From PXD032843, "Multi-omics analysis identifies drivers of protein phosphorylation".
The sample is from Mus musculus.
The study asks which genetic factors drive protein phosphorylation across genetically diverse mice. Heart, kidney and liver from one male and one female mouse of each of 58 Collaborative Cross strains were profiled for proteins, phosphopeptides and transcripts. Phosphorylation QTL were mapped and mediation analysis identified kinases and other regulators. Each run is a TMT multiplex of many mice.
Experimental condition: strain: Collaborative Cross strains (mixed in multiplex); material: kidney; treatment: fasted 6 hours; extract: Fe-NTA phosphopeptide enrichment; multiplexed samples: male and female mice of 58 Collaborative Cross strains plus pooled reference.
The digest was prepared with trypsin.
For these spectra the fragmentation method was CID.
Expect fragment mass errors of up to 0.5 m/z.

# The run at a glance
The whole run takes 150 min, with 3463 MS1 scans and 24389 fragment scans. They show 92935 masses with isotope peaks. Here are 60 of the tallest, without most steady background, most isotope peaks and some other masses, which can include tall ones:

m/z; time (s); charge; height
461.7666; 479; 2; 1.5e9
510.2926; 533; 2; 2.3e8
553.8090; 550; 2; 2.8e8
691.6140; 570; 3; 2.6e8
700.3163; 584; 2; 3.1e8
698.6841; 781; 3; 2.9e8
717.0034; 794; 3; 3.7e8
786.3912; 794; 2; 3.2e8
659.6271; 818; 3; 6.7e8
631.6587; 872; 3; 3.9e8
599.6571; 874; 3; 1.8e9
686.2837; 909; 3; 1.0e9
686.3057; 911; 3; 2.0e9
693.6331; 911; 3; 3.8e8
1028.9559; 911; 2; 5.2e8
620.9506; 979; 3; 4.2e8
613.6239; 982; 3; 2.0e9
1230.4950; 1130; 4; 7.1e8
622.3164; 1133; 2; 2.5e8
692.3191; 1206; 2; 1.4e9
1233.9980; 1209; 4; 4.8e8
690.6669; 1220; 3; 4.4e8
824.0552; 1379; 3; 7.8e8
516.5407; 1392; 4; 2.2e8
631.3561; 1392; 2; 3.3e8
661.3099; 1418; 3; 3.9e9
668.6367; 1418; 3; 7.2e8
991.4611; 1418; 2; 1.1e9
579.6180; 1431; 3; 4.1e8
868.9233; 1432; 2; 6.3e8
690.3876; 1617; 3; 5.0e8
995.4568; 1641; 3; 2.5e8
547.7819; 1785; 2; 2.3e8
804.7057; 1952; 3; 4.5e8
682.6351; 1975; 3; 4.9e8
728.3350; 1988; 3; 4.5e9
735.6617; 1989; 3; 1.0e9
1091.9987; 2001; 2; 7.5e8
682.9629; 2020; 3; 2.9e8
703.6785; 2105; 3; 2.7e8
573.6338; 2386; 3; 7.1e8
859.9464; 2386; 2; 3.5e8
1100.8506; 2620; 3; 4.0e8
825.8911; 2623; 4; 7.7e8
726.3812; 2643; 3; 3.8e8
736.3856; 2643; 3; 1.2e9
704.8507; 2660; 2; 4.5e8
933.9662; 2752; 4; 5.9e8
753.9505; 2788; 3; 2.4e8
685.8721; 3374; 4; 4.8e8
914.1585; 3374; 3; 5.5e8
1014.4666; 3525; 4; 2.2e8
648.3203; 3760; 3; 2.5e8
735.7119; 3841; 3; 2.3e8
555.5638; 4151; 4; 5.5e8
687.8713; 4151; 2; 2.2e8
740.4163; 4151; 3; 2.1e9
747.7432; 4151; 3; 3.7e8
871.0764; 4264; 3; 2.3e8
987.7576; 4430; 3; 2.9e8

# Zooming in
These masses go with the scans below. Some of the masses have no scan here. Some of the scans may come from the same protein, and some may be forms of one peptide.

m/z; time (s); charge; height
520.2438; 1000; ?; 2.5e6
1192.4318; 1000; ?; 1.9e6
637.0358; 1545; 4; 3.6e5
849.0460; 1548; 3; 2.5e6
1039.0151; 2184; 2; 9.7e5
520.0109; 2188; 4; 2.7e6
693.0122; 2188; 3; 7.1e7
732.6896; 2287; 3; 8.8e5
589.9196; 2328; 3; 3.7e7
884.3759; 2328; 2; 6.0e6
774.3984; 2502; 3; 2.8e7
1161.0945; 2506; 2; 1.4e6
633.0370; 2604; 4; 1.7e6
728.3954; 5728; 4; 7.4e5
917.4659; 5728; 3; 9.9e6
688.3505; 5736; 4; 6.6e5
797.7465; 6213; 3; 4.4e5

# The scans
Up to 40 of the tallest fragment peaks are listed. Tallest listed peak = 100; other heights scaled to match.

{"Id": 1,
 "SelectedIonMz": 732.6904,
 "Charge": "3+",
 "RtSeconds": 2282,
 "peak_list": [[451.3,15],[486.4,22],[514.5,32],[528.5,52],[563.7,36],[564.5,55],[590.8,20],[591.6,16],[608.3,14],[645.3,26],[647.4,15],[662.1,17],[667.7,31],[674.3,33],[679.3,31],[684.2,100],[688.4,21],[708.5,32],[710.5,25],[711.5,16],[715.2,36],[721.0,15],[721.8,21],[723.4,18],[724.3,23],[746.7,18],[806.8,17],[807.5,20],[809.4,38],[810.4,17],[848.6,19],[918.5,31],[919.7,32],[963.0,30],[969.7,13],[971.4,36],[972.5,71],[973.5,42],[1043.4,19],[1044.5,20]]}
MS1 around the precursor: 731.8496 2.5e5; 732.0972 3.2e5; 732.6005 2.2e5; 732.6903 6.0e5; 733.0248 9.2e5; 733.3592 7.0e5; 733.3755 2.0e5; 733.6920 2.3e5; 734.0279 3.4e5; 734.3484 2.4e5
Candidate: (tmtpro)-SFS(ph)APAAHAYGHETPLR
Probability correct: 0.55
Not ruled out: (tmtpro)-S(ph)FSAPAAHAYGHETPLR (confidence 0.45)
Source protein: Tensin-1 (Tns1, E9Q0S6)
Peak identities (top candidate): 486.4 (y4); 528.5 (b8-H3PO4²⁺); 563.7 (b9-H3PO4²⁺); 590.8 (y10²⁺); 608.3 (b3-H3PO4); 645.3 (b10-H3PO4²⁺); 662.1 (y12²⁺); 679.3 (b4-H3PO4); 688.4 (b3-H2O); 710.5 (y13²⁺); 806.8 (b13-H3PO4²⁺); 809.4 (y7); 810.4 (y7 isotope); 918.5 (b7-H3PO4); 972.5 (y8); 973.5 (y8 isotope); 1043.4 (y9)

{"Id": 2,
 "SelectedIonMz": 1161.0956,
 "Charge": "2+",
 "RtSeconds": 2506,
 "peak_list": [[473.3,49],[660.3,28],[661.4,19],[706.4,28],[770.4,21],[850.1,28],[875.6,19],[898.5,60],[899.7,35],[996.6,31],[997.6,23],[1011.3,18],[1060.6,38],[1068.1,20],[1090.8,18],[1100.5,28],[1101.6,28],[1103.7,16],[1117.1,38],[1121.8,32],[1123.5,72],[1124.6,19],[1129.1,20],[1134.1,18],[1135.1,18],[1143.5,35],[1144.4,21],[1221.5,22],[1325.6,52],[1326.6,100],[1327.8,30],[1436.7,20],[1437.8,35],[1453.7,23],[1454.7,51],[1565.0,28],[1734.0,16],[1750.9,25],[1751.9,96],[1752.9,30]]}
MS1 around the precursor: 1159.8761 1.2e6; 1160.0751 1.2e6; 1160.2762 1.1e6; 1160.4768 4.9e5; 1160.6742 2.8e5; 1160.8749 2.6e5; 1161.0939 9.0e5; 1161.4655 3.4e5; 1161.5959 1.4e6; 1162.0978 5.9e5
Candidate: (tmtpro)-VS(ph)PSIQPQPQSQPTSLSR
Probability correct: 0.90
Source protein: Tensin-1 (Tns1, E9Q0S6)
Peak identities: 473.3 (b2-H3PO4); 660.3 (y6); 770.4 (b5-H3PO4); 898.5 (b6-H3PO4); 899.7 (b6-H3PO4 isotope); 996.6 (b6); 997.6 (b6 isotope); 1100.5 (y10); 1123.5 (b8-H3PO4); 1124.6 (b8-H3PO4 isotope); 1221.5 (b8); 1325.6 (y12); 1436.7 (y13-NH3); 1453.7 (y13); 1750.9 (y16)

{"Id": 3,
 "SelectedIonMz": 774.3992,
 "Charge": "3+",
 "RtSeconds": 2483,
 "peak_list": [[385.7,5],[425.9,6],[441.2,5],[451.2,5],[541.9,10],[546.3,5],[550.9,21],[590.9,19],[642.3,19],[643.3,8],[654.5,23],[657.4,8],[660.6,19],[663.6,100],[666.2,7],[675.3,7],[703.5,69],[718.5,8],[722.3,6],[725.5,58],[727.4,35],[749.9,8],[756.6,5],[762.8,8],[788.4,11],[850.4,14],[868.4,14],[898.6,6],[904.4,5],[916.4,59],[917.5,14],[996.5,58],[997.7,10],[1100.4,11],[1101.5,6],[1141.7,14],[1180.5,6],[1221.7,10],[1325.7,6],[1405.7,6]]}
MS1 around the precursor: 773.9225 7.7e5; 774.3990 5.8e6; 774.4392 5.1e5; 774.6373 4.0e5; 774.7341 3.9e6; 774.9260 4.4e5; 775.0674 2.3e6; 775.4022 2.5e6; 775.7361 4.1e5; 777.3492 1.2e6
Same neutral mass as scan 2, in a different charge state and at about the same time. Shared peaks include that scan's b6, b8, y10 and y12.
Candidate: (tmtpro)-VS(ph)PSIQPQPQSQPTSLSR
Probability correct: 0.60
Not ruled out: (tmtpro)-VSPSIQPQPQSQPTSLS(ph)R (confidence 0.10); (tmtpro)-VSPSIQPQPQSQPTS(ph)LSR (confidence 0.10); another sequence or form (confidence 0.20)
Source protein: Tensin-1 (Tns1, E9Q0S6)
Peak identities (top candidate): 541.9 (y10-H2O²⁺); 546.3 (y5-NH3); 550.9 (y10²⁺); 642.3 (y6-H2O); 654.5 (y12-H2O²⁺); 657.4 (b4-H3PO4); 663.6 (y12²⁺); 675.3 (b10-H3PO4²⁺); 727.4 (y13²⁺); 788.4 (y7); 850.4 (b5-H2O); 868.4 (b5); 898.6 (b6-H3PO4); 996.5 (b6); 997.7 (b6 isotope); 1100.4 (y10); 1101.5 (y10 isotope); 1221.7 (b8); 1325.7 (y12)

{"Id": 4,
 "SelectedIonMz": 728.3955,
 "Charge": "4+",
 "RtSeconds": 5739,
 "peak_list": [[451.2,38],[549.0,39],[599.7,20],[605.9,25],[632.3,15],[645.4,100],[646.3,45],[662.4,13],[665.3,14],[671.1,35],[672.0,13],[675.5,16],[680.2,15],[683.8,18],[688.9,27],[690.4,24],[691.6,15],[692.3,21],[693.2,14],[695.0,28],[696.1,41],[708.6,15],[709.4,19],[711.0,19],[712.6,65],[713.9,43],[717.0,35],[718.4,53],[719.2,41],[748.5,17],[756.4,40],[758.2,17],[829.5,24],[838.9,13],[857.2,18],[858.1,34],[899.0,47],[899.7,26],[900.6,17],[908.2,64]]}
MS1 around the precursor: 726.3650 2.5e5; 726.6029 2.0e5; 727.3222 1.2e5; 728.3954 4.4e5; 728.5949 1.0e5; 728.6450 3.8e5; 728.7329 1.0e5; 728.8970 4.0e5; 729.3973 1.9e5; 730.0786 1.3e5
Candidate: (tmtpro)-SK(tmtpro)PS(ph)PQLSAETPVAALPEFPR
Probability correct: 0.70
Not ruled out: (tmtpro)-SK(tmtpro)PSPQLS(ph)AETPVAALPEFPR (confidence 0.05); (tmtpro)-S(ph)K(tmtpro)PSPQLSAETPVAALPEFPR (confidence 0.05); another sequence or form (confidence 0.20)
Source protein: Tensin-1 (Tns1, E9Q0S6)
Peak identities (top candidate): 549.0 (y10²⁺); 599.7 (y11²⁺); 645.4 (y5); 646.3 (y5 isotope); 708.6 (b8-H3PO4²⁺); 713.9 (b7²⁺); 758.2 (y6); 829.5 (y7); 908.2 (b11²⁺)

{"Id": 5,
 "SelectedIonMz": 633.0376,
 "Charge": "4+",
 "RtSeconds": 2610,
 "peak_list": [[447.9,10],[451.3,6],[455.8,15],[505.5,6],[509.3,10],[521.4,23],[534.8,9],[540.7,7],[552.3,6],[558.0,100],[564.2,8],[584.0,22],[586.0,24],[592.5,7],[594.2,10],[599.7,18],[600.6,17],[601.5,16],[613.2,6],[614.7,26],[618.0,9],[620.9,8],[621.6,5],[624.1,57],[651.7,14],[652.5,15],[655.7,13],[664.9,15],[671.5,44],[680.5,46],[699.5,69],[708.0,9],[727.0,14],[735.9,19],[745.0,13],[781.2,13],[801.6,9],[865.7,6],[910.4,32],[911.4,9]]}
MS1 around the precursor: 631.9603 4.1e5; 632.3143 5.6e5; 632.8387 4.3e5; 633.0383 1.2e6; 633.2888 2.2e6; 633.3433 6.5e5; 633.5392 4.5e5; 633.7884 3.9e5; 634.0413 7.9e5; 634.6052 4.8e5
Candidate: (tmtpro)-EAFEEMEGTSPSS(ph)PPHSVAR
Probability correct: 0.55
Not ruled out: (tmtpro)-EAFEEMEGTSPSSPPHS(ph)VAR (confidence 0.35)
Source protein: Tensin-1 (Tns1, E9Q0S6)
Peak identities (top candidate): 540.7 (y15³⁺); 558.0 (y10²⁺); 624.1 (a3); 651.7 (y12²⁺); 680.5 (y13²⁺); 699.5 (y19³⁺ or b10-H2O²⁺); 745.0 (y14²⁺); 781.2 (b4); 865.7 (y16-H2O²⁺); 910.4 (b5); 911.4 (b5 isotope)

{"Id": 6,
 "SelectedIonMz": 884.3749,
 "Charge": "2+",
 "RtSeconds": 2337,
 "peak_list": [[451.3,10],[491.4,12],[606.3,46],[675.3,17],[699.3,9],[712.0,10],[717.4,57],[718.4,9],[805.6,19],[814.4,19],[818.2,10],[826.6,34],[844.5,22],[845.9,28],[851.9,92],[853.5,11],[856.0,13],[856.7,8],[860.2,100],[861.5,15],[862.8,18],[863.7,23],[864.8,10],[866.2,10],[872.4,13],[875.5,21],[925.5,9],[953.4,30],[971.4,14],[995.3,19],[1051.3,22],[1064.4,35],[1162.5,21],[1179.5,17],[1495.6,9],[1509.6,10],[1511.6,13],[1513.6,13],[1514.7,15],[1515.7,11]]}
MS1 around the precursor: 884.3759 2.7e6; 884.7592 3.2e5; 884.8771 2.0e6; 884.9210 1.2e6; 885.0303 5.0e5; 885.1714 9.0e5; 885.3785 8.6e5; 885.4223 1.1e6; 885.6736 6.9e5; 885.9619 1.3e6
Candidate: (tmtpro)-WDS(ph)YDNFSGHR
Probability correct: 0.99
Source protein: Tensin-1 (Tns1, E9Q0S6)
Peak identities: 491.4 (b1); 606.3 (b2); 675.3 (b3-H3PO4); 699.3 (y6-H2O); 717.4 (y6); 718.4 (y6 isotope); 814.4 (y7-H2O); 875.5 (parent-H2O²⁺); 953.4 (b5-H3PO4); 995.3 (y8); 1051.3 (b5); 1064.4 (y9-H3PO4); 1162.5 (y9); 1179.5 (y10-H3PO4); 1495.6 (b10-H3PO4)

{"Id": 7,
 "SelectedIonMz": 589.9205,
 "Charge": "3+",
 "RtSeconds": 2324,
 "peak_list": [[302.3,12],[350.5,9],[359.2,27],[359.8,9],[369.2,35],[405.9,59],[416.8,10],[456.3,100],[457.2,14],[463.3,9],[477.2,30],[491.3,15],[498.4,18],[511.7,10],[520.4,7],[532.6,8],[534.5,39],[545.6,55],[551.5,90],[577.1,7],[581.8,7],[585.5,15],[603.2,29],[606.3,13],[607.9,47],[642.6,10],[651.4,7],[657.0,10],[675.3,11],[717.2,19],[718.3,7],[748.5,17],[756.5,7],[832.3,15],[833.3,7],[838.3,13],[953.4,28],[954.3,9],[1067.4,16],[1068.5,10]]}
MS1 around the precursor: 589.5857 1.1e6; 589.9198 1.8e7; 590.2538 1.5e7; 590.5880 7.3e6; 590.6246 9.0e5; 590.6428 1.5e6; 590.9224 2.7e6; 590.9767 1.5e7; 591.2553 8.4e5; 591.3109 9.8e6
The same neutral mass as scan 6, in a different charge state and at about the same time. Shared peaks include scan 6's b1, b2 and y6.
Candidate: (tmtpro)-WDS(ph)YDNFSGHR
Probability correct: 0.99
Source protein: Tensin-1 (Tns1, E9Q0S6)
Peak identities: 302.3 (y5²⁺); 359.2 (y6²⁺); 369.2 (y3); 416.8 (y7²⁺); 456.3 (y4); 457.2 (y4 isotope); 463.3 (a1); 477.2 (b5-H3PO4²⁺); 491.3 (b1); 498.4 (y8²⁺); 532.6 (y9-H3PO4²⁺); 534.5 (b6-H3PO4²⁺); 581.8 (y9²⁺); 603.2 (y5); 606.3 (b2); 607.9 (b7-H3PO4²⁺); 651.4 (b8-H3PO4²⁺); 657.0 (b7²⁺); 675.3 (b3-H3PO4); 717.2 (y6); 718.3 (y6 isotope); 748.5 (b10-H3PO4²⁺); 832.3 (y7); 833.3 (y7 isotope); 838.3 (b4-H3PO4); 953.4 (b5-H3PO4); 954.3 (b5-H3PO4 isotope); 1067.4 (b6-H3PO4); 1068.5 (b6-H3PO4 isotope)

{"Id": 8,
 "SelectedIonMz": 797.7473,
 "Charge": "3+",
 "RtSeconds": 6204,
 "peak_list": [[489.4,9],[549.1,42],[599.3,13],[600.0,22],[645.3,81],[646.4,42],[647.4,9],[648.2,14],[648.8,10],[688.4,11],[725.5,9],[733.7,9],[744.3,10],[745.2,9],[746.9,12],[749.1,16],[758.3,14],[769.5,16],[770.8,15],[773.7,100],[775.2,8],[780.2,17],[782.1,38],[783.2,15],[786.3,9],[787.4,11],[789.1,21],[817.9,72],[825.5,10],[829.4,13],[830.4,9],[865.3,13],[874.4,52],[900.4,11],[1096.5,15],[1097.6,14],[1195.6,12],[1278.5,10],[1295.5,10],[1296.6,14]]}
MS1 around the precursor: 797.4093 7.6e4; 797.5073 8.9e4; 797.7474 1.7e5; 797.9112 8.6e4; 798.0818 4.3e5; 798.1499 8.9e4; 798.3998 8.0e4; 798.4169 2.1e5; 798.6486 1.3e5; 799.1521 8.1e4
Candidate: (tmtpro)-PSPQLSAET(ph)PVAALPEFPR
Probability correct: 0.30
Not ruled out: (tmtpro)-PSPQLS(ph)AETPVAALPEFPR (confidence 0.30); (tmtpro)-PS(ph)PQLSAETPVAALPEFPR (confidence 0.25)
Source protein: Tensin-1 (Tns1, E9Q0S6)
Peak identities (top candidate): 489.4 (b2); 549.1 (y10²⁺); 599.3 (b9-H3PO4²⁺); 645.3 (y5); 646.4 (y5 isotope); 648.2 (b9²⁺ or b10-H3PO4²⁺); 758.3 (y6); 782.1 (b12²⁺); 817.9 (b13²⁺); 829.4 (y7); 874.4 (b14²⁺); 900.4 (y8); 1096.5 (y10 or b8-H2O); 1295.5 (b9)

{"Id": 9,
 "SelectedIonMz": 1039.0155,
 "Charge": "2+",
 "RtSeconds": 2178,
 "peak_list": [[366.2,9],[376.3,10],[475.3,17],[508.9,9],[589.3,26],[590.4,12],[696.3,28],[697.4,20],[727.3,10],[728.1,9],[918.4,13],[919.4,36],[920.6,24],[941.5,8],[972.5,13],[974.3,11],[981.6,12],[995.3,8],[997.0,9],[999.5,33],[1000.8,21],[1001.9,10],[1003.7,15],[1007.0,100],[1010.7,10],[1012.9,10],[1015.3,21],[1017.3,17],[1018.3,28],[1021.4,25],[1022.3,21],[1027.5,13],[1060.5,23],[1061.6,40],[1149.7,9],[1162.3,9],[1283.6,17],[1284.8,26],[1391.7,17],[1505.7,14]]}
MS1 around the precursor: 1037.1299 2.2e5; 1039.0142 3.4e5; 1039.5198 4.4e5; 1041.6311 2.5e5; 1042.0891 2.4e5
Candidate: (tmtpro)-AVNPTMAAPGS(ph)PSLSHR
Probability correct: 0.95
Source protein: Tensin-1 (Tns1, E9Q0S6)
Peak identities: 376.3 (b1); 475.3 (b2); 589.3 (b3); 590.4 (b3 isotope); 696.3 (y6); 918.4 (b6); 919.4 (y9-H3PO4); 972.5 (b7-NH3); 1017.3 (y9); 1060.5 (b8); 1061.6 (y11-H3PO4); 1283.6 (b11-H3PO4); 1391.7 (y13)

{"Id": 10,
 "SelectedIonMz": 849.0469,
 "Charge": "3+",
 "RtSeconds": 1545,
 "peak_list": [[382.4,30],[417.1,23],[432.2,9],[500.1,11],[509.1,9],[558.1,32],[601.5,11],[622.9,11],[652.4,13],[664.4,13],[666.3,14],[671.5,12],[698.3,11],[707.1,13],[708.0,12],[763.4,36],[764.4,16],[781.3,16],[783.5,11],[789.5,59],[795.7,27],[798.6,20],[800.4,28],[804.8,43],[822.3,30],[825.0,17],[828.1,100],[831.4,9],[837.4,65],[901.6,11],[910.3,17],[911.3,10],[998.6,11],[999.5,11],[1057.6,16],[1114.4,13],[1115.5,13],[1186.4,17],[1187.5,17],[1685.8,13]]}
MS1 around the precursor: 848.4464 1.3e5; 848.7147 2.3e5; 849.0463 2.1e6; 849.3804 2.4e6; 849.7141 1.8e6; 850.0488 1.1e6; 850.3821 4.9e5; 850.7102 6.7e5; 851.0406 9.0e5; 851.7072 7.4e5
Candidate: (tmtpro)-EAFEEM(ox)EGTSPSS(ph)PPHSVAR
Probability correct: 0.90
Not ruled out: (tmtpro)-EAFEEM(ox)EGTSPS(ph)SPPHSVAR (confidence 0.05)
Source protein: Tensin-1 (Tns1, E9Q0S6)
Peak identities (top candidate): 382.4 (y7²⁺); 432.2 (y4); 509.1 (y9²⁺ or y10-H3PO4²⁺); 558.1 (y10²⁺); 601.5 (y11²⁺); 652.4 (b3); 666.3 (y6); 671.5 (y13-H2O²⁺); 763.4 (y7); 764.4 (y7 isotope); 781.3 (b4); 910.3 (b5); 911.3 (b5 isotope); 1057.6 (b16²⁺ or b6); 1114.4 (y10); 1186.4 (b7)

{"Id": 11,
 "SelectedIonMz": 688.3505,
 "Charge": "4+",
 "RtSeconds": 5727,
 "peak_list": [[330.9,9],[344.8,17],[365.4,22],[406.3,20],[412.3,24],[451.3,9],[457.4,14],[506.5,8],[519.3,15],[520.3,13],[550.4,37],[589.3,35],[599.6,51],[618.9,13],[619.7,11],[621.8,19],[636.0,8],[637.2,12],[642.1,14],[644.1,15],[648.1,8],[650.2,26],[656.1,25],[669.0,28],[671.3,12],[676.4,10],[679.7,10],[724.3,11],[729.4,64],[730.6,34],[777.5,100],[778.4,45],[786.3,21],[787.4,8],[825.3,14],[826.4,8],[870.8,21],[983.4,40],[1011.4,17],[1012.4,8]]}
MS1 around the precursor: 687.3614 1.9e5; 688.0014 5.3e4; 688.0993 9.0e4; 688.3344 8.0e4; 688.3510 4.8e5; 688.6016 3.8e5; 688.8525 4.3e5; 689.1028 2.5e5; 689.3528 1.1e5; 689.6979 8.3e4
Candidate: (tmtpro)-SQS(ph)VPGAWPGASPLSSQPLLGSSR
Probability correct: 0.65
Not ruled out: (tmtpro)-S(ph)QSVPGAWPGASPLSSQPLLGSSR (confidence 0.25)
Source protein: Tensin-1 (Tns1, E9Q0S6)
Peak identities (top candidate): 406.3 (y4); 519.3 (y5); 589.3 (b3-H3PO4); 621.8 (y12²⁺); 729.4 (y7); 777.5 (y16²⁺); 786.3 (b4); 787.4 (b4 isotope); 983.4 (y20²⁺ or a7); 1011.4 (b7 or b17²⁺)

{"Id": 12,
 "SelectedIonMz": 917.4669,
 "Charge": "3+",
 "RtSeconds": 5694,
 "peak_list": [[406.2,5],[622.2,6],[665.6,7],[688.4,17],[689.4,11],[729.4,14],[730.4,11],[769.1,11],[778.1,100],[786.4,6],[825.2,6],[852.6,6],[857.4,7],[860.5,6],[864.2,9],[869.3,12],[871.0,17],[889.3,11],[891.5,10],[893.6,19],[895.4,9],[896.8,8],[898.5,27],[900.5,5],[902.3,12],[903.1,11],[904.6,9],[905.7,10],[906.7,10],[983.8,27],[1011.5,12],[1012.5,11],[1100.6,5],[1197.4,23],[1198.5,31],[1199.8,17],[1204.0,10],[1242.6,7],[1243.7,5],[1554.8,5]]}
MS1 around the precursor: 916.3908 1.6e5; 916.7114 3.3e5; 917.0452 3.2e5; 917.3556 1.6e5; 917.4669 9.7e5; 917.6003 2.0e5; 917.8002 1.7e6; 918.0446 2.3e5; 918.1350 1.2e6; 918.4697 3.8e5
Candidate: (tmtpro)-SQS(ph)VPGAWPGASPLSSQPLLGSSR
Probability correct: 0.30
Not ruled out: (tmtpro)-SQSVPGAWPGAS(ph)PLSSQPLLGSSR (confidence 0.20); (tmtpro)-S(ph)QSVPGAWPGASPLSSQPLLGSSR (confidence 0.15); (tmtpro)-SQSVPGAWPGASPLSS(ph)QPLLGSSR (confidence 0.15); another sequence or form (confidence 0.20)
Source protein: Tensin-1 (Tns1, E9Q0S6), if the peptide is right
Peak identities (top candidate): 406.2 (y4); 688.4 (b4-H3PO4); 729.4 (y7); 786.4 (b4); 857.4 (y8); 860.5 (b14²⁺); 895.4 (b15-H2O²⁺ or b15-NH3²⁺); 896.8 (y18-H2O²⁺); 898.5 (b16-H3PO4²⁺); 905.7 (y18²⁺); 1011.5 (b7 or b17²⁺); 1197.4 (b8)

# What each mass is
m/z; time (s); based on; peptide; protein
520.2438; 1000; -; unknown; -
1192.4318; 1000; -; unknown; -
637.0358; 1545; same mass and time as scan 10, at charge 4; (tmtpro)-EAFEEM(ox)EGTSPSS(ph)PPHSVAR (site uncertain); Tns1
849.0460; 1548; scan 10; (tmtpro)-EAFEEM(ox)EGTSPSS(ph)PPHSVAR (site uncertain); Tns1
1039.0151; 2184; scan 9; (tmtpro)-AVNPTMAAPGS(ph)PSLSHR; Tns1
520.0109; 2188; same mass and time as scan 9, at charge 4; (tmtpro)-AVNPTMAAPGS(ph)PSLSHR; Tns1
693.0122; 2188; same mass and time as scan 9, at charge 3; (tmtpro)-AVNPTMAAPGS(ph)PSLSHR; Tns1
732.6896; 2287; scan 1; (tmtpro)-SFS(ph)APAAHAYGHETPLR (site uncertain); Tns1
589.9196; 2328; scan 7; (tmtpro)-WDS(ph)YDNFSGHR; Tns1
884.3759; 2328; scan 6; (tmtpro)-WDS(ph)YDNFSGHR; Tns1
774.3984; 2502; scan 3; (tmtpro)-VS(ph)PSIQPQPQSQPTSLSR (site uncertain); Tns1
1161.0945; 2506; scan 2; (tmtpro)-VS(ph)PSIQPQPQSQPTSLSR; Tns1
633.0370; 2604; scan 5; (tmtpro)-EAFEEMEGTSPSS(ph)PPHSVAR (site uncertain); Tns1
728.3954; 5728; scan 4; (tmtpro)-SK(tmtpro)PS(ph)PQLSAETPVAALPEFPR (site uncertain); Tns1
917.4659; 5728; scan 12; (tmtpro)-SQS(ph)VPGAWPGASPLSSQPLLGSSR (only a guess); Tns1, if the peptide is right
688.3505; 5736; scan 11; (tmtpro)-SQS(ph)VPGAWPGASPLSSQPLLGSSR (site uncertain); Tns1
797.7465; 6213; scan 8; (tmtpro)-PSPQLSAET(ph)PVAALPEFPR (site uncertain); Tns1

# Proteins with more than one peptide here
- Scans 1, 2, 3, 4, 5, 6, 7, 8, 9, 10 and 11: 8 peptides of Tensin-1 (Tns1, E9Q0S6). These scans cover residues 153-170, 507-517, 844-864, 897-920, 1106-1125, 1201-1217 and 1353-1369 of its 1888 residues. Scan 12 may belong here too.